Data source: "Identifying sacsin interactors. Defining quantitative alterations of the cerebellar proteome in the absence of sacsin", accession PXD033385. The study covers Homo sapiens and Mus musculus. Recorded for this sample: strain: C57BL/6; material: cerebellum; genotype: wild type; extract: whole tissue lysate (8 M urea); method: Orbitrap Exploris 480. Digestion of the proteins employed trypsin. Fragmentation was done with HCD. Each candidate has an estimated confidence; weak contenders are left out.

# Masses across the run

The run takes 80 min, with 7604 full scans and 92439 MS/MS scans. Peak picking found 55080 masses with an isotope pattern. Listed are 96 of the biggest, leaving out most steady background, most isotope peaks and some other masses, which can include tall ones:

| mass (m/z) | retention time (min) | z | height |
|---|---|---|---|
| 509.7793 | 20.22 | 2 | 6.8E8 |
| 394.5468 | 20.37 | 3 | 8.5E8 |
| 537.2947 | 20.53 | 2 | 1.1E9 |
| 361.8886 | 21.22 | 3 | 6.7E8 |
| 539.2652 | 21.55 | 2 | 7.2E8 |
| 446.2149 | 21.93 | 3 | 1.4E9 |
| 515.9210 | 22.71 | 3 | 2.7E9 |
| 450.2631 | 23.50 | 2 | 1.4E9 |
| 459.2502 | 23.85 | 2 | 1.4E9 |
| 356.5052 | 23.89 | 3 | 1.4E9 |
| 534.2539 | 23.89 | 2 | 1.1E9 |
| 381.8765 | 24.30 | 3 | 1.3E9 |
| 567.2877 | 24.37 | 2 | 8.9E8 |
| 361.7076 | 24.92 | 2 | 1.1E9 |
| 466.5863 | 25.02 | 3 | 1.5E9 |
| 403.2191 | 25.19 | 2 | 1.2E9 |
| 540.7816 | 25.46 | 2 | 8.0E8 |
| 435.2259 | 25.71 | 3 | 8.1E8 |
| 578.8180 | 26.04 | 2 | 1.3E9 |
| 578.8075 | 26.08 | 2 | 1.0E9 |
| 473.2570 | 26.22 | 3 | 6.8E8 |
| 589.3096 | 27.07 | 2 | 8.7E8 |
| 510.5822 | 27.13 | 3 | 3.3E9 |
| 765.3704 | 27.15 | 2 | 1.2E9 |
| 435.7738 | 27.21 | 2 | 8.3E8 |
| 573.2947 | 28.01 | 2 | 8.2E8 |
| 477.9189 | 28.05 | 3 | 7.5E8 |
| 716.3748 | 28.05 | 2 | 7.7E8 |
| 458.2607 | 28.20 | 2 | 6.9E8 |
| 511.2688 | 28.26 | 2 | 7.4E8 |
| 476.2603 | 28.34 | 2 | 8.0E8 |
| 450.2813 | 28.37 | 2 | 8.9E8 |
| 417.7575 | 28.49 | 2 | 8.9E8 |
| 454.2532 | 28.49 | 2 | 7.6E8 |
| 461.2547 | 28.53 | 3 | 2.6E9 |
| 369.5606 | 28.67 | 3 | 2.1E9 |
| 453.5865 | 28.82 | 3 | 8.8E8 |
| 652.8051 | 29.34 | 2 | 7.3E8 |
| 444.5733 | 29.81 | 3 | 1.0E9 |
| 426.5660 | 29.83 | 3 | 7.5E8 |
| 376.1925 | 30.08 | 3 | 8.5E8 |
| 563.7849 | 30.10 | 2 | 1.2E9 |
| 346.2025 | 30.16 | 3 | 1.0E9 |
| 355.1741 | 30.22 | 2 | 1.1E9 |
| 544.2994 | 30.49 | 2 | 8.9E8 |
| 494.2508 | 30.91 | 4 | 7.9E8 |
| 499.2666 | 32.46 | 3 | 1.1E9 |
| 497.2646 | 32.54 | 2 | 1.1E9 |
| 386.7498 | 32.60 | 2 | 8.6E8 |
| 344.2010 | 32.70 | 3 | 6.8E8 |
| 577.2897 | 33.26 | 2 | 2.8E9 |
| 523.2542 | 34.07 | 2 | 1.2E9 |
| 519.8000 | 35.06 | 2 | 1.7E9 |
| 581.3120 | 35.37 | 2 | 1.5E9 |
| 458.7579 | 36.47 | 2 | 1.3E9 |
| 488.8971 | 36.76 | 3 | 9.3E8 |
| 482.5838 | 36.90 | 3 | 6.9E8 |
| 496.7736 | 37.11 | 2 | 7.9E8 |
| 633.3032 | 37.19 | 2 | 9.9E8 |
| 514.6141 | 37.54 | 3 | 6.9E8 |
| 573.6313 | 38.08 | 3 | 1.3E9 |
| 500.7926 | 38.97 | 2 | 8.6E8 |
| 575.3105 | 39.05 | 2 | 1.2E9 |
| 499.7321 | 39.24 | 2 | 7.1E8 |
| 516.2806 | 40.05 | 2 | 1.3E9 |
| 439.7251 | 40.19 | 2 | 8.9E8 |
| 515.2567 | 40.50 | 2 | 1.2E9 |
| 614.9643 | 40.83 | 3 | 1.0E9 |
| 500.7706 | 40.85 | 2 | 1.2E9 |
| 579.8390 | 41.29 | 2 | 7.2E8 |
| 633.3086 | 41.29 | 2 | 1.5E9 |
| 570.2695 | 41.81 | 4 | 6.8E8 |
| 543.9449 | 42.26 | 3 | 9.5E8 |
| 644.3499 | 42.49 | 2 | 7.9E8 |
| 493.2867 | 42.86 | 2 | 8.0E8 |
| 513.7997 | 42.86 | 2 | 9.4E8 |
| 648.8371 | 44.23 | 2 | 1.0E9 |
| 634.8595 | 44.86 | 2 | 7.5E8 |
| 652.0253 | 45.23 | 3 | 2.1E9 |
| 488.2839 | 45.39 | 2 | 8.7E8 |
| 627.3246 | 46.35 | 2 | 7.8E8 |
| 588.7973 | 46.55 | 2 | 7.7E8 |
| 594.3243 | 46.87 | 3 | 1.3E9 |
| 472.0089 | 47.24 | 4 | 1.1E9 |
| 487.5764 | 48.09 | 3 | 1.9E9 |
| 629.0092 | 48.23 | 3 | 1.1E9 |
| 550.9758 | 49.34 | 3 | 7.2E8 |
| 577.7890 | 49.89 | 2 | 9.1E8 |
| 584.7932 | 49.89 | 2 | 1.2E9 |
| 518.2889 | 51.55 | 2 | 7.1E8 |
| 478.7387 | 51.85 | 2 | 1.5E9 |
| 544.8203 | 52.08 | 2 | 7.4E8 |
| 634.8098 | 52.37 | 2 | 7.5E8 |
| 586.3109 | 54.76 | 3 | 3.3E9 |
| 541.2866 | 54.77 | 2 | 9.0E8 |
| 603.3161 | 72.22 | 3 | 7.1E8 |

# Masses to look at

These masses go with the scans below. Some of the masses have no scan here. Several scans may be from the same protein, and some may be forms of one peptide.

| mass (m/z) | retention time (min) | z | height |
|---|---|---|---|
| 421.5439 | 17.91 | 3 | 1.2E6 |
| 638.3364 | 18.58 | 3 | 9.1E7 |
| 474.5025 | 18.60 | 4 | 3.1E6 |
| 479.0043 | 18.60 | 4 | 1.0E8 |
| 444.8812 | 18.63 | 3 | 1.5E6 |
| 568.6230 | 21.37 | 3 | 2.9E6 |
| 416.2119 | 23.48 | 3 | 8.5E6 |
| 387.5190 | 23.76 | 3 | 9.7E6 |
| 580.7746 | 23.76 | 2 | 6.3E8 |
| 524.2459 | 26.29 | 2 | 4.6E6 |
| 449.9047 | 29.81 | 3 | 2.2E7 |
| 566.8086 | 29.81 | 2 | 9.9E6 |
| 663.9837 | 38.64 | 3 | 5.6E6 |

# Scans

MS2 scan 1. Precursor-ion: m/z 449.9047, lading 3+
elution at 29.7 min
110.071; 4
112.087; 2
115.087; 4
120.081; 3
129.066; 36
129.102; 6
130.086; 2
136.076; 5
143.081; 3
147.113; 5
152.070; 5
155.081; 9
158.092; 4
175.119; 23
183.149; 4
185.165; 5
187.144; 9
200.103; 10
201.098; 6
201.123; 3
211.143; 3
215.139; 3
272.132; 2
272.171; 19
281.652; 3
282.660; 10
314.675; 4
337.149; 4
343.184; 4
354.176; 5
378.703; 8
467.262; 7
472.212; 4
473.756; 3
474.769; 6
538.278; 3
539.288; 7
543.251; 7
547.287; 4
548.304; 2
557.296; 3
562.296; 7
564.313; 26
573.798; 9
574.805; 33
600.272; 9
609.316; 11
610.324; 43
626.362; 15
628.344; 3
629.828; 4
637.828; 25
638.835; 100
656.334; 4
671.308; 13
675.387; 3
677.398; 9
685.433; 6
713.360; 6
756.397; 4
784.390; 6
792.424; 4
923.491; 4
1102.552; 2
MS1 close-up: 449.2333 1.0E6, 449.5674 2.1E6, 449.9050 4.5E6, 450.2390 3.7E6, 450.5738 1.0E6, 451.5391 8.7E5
ID: none found

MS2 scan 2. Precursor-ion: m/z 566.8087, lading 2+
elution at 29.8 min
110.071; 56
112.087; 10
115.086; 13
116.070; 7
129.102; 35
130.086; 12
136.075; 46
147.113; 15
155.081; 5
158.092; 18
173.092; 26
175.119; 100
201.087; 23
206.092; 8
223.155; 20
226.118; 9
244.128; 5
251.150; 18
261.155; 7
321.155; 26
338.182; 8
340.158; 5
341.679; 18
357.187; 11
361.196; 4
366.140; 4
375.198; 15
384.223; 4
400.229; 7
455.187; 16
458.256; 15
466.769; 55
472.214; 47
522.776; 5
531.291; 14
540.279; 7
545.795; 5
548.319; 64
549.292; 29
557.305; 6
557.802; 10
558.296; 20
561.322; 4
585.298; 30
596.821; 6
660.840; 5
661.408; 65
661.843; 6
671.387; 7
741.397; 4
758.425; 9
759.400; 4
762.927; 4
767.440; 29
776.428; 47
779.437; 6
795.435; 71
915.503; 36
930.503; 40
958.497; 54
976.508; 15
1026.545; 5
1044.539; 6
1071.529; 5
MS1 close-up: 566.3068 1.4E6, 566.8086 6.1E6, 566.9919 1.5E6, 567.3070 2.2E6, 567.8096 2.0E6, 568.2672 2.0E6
ID: AERDLPLYR, probability 99%
From: Gamma-enolase (Eno2, P17183)
Labelled peaks: 175.119 -> y1 | 338.182 -> y2 | 548.319 -> y4 | 661.408 -> y5 | 776.428 -> y6 | 466.769 -> y7++ | 531.291 -> y8++ | 201.087 -> b2 | 357.187 -> b3 | 472.214 -> b4 | 585.298 -> b5 | 341.679 -> b6++ | 795.435 -> b7 | 958.497 -> b8 | 158.092 -> y1-NH3 | 321.155 -> y2-NH3 | 758.425 -> y6-H2O | 759.400 -> y6-NH3 | 915.503 -> y7-NH3 | 458.256 -> y7-NH3++ | 1044.539 -> y8-NH3 | 522.776 -> y8-NH3++ | 340.158 -> b3-NH3 | 455.187 -> b4-NH3 | 173.092 -> a2 | 557.305 -> a5 | 767.440 -> a7 | 930.503 -> a8 | 557.802 -> p-H2O++ | 558.296 -> p-NH3++ | 112.087 -> imm R-NH3 | 136.075 -> imm Y

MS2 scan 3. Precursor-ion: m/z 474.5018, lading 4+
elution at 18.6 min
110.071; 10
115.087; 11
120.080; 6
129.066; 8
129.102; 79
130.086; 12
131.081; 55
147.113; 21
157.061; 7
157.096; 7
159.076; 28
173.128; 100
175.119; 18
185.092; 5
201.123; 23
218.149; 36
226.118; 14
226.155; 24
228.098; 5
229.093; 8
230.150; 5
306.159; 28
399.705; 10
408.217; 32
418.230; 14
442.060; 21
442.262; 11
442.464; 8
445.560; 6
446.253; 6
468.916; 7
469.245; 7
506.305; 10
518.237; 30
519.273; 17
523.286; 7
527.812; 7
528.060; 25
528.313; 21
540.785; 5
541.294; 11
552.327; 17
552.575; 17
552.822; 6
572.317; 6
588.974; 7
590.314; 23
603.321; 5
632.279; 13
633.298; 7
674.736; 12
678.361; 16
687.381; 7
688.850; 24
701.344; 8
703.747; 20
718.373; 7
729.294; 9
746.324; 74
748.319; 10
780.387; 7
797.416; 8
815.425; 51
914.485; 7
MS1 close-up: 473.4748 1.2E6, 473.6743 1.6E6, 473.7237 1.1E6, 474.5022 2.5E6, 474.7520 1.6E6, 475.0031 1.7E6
ID: SASS(-18.01)PKPDTKVPQATAEAK, probability 40% or SAS(-18.01)SPKPDTKVPQATAEAK, probability 40% or anything else, probability 20%
The fragments leave the site open.
From: Cell cycle exit and neuronal differentiation protein 1 (Cend1, Q9JKC6)
Labelled peaks (top candidate): 147.113 -> y1 | 218.149 -> y2 | 418.230 -> y4 | 519.273 -> y5 | 590.314 -> y6 | 718.373 -> y7 | 815.425 -> y8 | 408.217 -> y8++ | 914.485 -> y9 | 572.317 -> y11++ | 678.361 -> y13++ | 603.321 -> y18+++ | 159.076 -> b2 | 540.785 -> b11++ | 129.102 -> y1-H2O | 130.086 -> y1-NH3 | 201.123 -> y2-NH3 | 701.344 -> y7-NH3 | 797.416 -> y8-H2O | 399.705 -> y8-NH3++ | 228.098 -> b3-H2O | 131.081 -> a2 | 541.294 -> internal-PDTKV

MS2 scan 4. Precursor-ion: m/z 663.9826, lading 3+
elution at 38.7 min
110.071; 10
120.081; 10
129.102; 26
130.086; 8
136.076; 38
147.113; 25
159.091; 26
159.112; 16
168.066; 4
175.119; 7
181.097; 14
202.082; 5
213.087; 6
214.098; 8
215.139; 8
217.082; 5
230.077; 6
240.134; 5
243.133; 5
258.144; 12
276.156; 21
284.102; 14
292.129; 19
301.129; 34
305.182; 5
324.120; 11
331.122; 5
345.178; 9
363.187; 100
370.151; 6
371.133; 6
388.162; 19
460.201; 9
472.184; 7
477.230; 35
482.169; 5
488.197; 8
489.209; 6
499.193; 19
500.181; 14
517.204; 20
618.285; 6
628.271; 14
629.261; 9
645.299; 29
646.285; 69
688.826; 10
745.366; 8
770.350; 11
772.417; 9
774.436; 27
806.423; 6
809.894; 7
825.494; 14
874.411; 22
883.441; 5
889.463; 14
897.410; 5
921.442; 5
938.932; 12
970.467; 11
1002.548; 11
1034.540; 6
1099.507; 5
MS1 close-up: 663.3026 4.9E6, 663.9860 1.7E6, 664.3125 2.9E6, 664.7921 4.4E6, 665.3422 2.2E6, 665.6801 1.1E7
ID: IEEELGDEARFAGHNFR, probability 90%
From: Gamma-enolase (Eno2, P17183)
Labelled peaks: 175.119 -> y1 | 688.826 -> y12++ | 745.366 -> y13++ | 809.894 -> y14++ | 874.411 -> y15++ | 938.932 -> y16++ | 243.133 -> b2 | 645.299 -> b11++ | 215.139 -> a2 | 110.071 -> imm H | 120.081 -> imm F

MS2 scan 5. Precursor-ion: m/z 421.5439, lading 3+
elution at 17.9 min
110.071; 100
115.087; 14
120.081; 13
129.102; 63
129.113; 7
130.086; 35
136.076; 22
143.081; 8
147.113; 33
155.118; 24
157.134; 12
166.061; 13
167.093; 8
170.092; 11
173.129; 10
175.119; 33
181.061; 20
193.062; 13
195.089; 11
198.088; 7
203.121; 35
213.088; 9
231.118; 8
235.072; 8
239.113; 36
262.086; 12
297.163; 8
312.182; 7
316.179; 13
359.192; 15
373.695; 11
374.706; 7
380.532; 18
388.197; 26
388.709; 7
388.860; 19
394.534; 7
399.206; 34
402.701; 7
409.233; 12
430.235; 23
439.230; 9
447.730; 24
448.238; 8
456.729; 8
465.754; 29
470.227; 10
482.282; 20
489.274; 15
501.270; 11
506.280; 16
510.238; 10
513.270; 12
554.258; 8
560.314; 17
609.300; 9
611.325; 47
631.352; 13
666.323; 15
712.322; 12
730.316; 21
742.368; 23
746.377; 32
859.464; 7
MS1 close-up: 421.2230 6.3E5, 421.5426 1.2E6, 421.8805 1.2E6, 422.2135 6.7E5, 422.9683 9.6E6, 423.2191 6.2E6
ID: NM(+15.99)AALDAADRAK, probability 99%
From: CDP-diacylglycerol--inositol 3-phosphatidyltransferase (Cdipt, Q8VDP6)
Labelled peaks: 147.113 -> y1 | 489.274 -> y4 | 560.314 -> y5 | 631.352 -> y6 | 316.179 -> y6++ | 746.377 -> y7 | 373.695 -> y7++ | 859.464 -> y8 | 430.235 -> y8++ | 465.754 -> y9++ | 501.270 -> y10++ | 262.086 -> b2 | 129.102 -> y1-H2O | 130.086 -> y1-NH3 | 198.088 -> b2-CH4SO | 129.113 -> imm R

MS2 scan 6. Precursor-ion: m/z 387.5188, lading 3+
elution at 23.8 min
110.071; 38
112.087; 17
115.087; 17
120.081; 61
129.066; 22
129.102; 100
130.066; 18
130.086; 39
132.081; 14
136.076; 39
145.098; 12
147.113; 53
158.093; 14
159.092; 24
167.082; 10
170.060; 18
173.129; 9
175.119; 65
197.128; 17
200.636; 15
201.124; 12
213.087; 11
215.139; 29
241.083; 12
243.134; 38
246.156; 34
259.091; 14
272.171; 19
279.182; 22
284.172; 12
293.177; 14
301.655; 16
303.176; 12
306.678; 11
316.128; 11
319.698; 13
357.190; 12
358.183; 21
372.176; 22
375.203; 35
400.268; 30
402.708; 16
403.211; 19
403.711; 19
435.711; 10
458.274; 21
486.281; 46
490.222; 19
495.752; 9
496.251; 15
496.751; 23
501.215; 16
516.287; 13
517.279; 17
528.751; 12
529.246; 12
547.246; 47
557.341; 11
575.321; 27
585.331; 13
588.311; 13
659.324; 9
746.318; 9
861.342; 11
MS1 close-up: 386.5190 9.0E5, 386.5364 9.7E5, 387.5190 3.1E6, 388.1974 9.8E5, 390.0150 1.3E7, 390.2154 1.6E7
ID: IEEELGDEAR, probability 99%
From: Gamma-enolase (Eno2, P17183)
Labelled peaks: 175.119 -> y1 | 246.156 -> y2 | 490.222 -> y4 | 547.246 -> y5 | 243.134 -> b2 | 372.176 -> b3 | 501.215 -> b4 | 158.093 -> y1-NH3 | 357.190 -> y3-H2O | 215.139 -> a2 | 112.087 -> imm R-NH3

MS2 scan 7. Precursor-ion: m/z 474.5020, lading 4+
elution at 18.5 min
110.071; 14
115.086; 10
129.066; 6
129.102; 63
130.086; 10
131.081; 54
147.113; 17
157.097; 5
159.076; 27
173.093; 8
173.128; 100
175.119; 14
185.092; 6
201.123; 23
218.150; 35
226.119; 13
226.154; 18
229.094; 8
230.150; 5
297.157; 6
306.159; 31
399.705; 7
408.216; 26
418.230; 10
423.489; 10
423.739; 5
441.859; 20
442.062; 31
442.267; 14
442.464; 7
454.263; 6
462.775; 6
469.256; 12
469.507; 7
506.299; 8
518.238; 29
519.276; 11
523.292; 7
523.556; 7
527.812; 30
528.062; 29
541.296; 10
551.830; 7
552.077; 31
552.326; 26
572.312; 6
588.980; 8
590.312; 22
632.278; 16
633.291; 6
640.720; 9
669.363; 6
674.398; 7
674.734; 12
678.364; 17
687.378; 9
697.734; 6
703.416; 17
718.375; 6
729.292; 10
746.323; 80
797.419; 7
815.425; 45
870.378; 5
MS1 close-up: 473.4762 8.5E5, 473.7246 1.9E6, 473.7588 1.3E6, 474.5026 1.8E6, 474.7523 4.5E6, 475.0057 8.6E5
ID: SAS(-18.01)SPKPDTKVPQATAEAK, probability 35% or SASS(-18.01)PKPDTKVPQATAEAK, probability 35% or SASSPKPDT(-18.01)KVPQATAEAK, probability 10% or SASSPKPD(-18.01)TKVPQATAEAK, probability 5% or anything else, probability 15%
The fragments leave the site open.
From: Cell cycle exit and neuronal differentiation protein 1 (Cend1, Q9JKC6)
Labelled peaks (top candidate): 147.113 -> y1 | 218.150 -> y2 | 418.230 -> y4 | 519.276 -> y5 | 590.312 -> y6 | 718.375 -> y7 | 815.425 -> y8 | 408.216 -> y8++ | 678.364 -> y13++ | 159.076 -> b2 | 129.102 -> y1-H2O | 130.086 -> y1-NH3 | 201.123 -> y2-NH3 | 797.419 -> y8-H2O | 399.705 -> y8-NH3++ | 131.081 -> a2 | 297.157 -> internal-PQA | 541.296 -> internal-PDTKV

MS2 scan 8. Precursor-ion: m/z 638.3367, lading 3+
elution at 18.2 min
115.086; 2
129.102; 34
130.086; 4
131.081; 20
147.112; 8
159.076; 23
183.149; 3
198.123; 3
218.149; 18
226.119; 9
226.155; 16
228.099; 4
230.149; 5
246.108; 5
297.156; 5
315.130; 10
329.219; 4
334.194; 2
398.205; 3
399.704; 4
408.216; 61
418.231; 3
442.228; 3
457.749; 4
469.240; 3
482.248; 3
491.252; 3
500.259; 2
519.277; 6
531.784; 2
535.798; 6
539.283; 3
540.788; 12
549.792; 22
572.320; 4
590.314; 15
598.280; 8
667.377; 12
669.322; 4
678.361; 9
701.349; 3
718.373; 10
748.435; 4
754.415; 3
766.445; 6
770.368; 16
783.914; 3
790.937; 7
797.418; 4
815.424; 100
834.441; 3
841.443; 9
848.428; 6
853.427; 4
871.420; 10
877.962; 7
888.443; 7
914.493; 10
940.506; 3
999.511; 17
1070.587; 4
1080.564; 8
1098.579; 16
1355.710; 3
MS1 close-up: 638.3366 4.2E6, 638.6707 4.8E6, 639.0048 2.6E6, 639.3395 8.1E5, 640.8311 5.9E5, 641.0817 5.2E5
ID: SASSPKPDTKVPQATAEAK, probability 99%
From: Cell cycle exit and neuronal differentiation protein 1 (Cend1, Q9JKC6)
Labelled peaks: 147.112 -> y1 | 218.149 -> y2 | 418.231 -> y4 | 519.277 -> y5 | 590.314 -> y6 | 718.373 -> y7 | 815.424 -> y8 | 408.216 -> y8++ | 914.493 -> y9 | 457.749 -> y9++ | 572.320 -> y11++ | 1355.710 -> y13 | 678.361 -> y13++ | 790.937 -> y15++ | 877.962 -> y17++ | 159.076 -> b2 | 246.108 -> b3 | 770.368 -> b8 | 871.420 -> b9 | 999.511 -> b10 | 500.259 -> b10++ | 1098.579 -> b11 | 549.792 -> b11++ | 783.914 -> b16++ | 848.428 -> b17++ | 129.102 -> y1-H2O | 130.086 -> y1-NH3 | 701.349 -> y7-NH3 | 797.418 -> y8-H2O | 399.704 -> y8-NH3++ | 228.099 -> b3-H2O | 315.130 -> b4-H2O | 491.252 -> b10-H2O++ | 1080.564 -> b11-H2O | 540.788 -> b11-H2O++ | 131.081 -> a2 | 1070.587 -> a11 | 198.123 -> internal-PQ-CO | 226.119 -> internal-PQ | 226.155 -> internal-PK | 230.149 -> internal-TK | 297.156 -> internal-PQA | 329.219 -> internal-TKV | 398.205 -> internal-PQAT | 442.228 -> internal-KPDT | 469.240 -> internal-PQATA | 539.283 -> internal-PKPDT | 598.280 -> internal-PQATAE | 667.377 -> internal-PKPDTK

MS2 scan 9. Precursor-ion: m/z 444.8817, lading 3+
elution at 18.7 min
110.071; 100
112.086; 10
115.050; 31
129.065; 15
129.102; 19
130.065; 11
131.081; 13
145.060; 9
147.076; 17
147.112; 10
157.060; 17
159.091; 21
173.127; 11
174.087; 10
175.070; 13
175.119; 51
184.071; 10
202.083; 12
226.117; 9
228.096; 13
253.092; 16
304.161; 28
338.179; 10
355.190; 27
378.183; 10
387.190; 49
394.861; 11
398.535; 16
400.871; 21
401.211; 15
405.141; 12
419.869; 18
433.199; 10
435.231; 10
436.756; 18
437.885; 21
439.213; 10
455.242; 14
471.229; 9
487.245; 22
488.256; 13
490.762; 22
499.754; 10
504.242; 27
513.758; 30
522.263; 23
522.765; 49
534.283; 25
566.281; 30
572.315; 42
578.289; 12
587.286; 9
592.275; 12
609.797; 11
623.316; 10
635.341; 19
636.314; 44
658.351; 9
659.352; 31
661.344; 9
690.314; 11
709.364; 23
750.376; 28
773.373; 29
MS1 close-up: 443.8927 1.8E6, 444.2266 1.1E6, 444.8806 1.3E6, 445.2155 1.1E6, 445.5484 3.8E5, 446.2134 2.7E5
ID: GGSSASLHNSLM(+15.99)R, probability 99%
From: Isoform 2 of Sodium/potassium/calcium exchanger 2 (Slc24a2, Q8BUN9-2) (or a close relative)
Labelled peaks: 175.119 -> y1 | 522.263 -> y4 | 636.314 -> y5 | 773.373 -> y6 | 387.190 -> y6++ | 487.245 -> y8++ | 522.765 -> y9++ | 566.281 -> y10++ | 609.797 -> y11++ | 115.050 -> b2 | 202.083 -> b3 | 572.315 -> y5-CH4SO | 355.190 -> y6-CH4SO++ | 378.183 -> y6-H2O++ | 513.758 -> y9-H2O++ | 534.283 -> y10-CH4SO++ | 184.071 -> b3-H2O | 174.087 -> a3 | 145.060 -> internal-GS | 147.076 -> internal-SS-CO | 157.060 -> internal-SS-H2O | 175.070 -> internal-SS | 110.071 -> imm H | 112.086 -> imm R-NH3

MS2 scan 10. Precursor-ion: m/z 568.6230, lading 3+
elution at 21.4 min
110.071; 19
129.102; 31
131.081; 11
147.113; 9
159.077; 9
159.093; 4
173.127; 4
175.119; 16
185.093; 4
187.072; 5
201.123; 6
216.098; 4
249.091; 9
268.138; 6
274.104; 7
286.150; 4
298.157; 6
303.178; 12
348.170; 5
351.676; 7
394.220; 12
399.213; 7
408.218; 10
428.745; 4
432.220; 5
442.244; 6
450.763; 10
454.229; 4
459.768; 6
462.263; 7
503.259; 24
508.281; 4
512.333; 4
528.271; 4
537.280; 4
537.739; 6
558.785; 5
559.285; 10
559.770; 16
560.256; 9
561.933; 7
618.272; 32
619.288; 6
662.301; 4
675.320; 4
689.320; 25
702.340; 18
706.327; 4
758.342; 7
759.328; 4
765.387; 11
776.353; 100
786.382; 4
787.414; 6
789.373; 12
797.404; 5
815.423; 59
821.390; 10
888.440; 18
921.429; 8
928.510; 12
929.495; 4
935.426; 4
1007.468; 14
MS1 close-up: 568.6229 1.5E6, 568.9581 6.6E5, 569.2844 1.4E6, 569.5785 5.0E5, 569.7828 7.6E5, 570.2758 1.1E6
ID: KKADGSDLISADAEQR, probability 99%
From: PEX5-related protein (Pex5l, Q8C437)
Labelled peaks: 175.119 -> y1 | 303.178 -> y2 | 432.220 -> y3 | 503.259 -> y4 | 689.320 -> y6 | 776.353 -> y7 | 559.285 -> y10++ | 129.102 -> b2++ | 702.340 -> b7 | 351.676 -> b7++ | 815.423 -> b8 | 408.218 -> b8++ | 928.510 -> b9 | 508.281 -> b10++ | 765.387 -> b15++ | 286.150 -> y2-NH3 | 758.342 -> y7-H2O | 759.328 -> y7-NH3 | 797.404 -> b8-H2O | 399.213 -> b8-H2O++ | 131.081 -> internal-SA-CO | 159.077 -> internal-SA | 173.127 -> internal-IS-CO | 187.072 -> internal-AD | 201.123 -> internal-IS | 274.104 -> internal-SAD

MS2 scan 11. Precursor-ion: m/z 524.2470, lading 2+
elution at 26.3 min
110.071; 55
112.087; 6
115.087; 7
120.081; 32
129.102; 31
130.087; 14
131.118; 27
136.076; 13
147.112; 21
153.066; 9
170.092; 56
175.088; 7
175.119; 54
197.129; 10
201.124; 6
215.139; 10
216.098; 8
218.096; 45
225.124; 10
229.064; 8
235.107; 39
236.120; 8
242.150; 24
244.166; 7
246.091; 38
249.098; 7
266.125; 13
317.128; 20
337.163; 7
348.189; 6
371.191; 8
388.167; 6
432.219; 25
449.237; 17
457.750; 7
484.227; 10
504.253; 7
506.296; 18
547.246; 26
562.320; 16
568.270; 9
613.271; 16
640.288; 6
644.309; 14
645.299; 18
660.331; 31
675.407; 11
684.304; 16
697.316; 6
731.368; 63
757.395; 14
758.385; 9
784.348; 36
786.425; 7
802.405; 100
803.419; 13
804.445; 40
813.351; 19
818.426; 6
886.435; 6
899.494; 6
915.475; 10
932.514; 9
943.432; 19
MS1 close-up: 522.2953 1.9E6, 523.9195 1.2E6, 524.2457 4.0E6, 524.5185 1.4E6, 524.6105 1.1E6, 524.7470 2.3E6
ID: NMAALDAADR, probability 99%
From: CDP-diacylglycerol--inositol 3-phosphatidyltransferase (Cdipt, Q8VDP6)
Labelled peaks: 175.119 -> y1 | 432.219 -> y4 | 547.246 -> y5 | 660.331 -> y6 | 731.368 -> y7 | 802.405 -> y8 | 246.091 -> b2 | 317.128 -> b3 | 388.167 -> b4 | 229.064 -> b2-NH3 | 484.227 -> b5-NH3 | 218.096 -> a2 | 371.191 -> internal-AALD | 112.087 -> imm R-NH3

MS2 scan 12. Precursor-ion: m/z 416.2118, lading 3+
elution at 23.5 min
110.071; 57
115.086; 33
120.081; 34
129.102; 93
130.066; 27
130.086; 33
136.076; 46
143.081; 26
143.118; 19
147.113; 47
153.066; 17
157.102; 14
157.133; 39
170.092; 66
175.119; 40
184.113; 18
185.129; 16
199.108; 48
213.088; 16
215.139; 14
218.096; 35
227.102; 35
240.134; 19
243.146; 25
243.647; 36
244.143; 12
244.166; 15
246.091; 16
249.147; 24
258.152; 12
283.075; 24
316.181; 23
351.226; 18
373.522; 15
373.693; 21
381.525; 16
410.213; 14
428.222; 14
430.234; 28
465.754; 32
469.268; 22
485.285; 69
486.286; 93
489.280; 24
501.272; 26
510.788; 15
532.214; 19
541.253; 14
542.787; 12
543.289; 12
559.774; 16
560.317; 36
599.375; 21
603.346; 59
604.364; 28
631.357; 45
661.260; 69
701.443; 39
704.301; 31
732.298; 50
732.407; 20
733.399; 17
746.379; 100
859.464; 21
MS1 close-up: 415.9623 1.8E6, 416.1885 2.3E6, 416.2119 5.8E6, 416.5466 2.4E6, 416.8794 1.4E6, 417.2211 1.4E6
Compared with scan 5, this peptide measures about 16.00 Da lighter. Recurring here: that scan's y6, y6++, y7, y7++, y8, y8++, y9++ and y10++. Shifted by that mass: scan 5's b2 to 246.091.
ID: NMAALDAADRAK, probability 99%
From: CDP-diacylglycerol--inositol 3-phosphatidyltransferase (Cdipt, Q8VDP6)
Labelled peaks: 147.113 -> y1 | 489.280 -> y4 | 560.317 -> y5 | 631.357 -> y6 | 316.181 -> y6++ | 746.379 -> y7 | 373.693 -> y7++ | 859.464 -> y8 | 430.234 -> y8++ | 465.754 -> y9++ | 501.272 -> y10++ | 246.091 -> b2 | 129.102 -> y1-H2O | 130.086 -> y1-NH3 | 543.289 -> y5-NH3 | 218.096 -> a2 | 410.213 -> p-H2O+++

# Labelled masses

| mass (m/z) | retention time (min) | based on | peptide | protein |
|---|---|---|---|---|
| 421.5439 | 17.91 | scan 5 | NM(+15.99)AALDAADRAK | Cdipt |
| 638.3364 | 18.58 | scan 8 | SASSPKPDTKVPQATAEAK | Cend1 |
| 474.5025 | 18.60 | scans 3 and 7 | SASS(-18.01)PKPDTKVPQATAEAK (site uncertain) | Cend1 |
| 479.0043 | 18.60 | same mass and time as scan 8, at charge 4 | SASSPKPDTKVPQATAEAK | Cend1 |
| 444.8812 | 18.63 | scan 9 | GGSSASLHNSLM(+15.99)R | Slc24a2 (or a close relative) |
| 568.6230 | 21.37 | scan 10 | KKADGSDLISADAEQR | Pex5l |
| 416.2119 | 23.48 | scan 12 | NMAALDAADRAK | Cdipt |
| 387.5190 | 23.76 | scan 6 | IEEELGDEAR | Eno2 |
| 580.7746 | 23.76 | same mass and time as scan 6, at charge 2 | IEEELGDEAR | Eno2 |
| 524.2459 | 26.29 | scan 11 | NMAALDAADR | Cdipt |
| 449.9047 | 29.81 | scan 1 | unlabelled | - |
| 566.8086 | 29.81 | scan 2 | AERDLPLYR | Eno2 |
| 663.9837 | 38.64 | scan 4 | IEEELGDEARFAGHNFR | Eno2 |

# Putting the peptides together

- Scans 2, 4 and 6: 3 peptides of Gamma-enolase (Eno2, P17183). These scans cover residues 124-132 and 413-429 of its 434 residues.
- Scans 5, 11 and 12: 2 peptides of CDP-diacylglycerol--inositol 3-phosphatidyltransferase (Cdipt, Q8VDP6). These scans cover residues 200-211 of its 213 residues.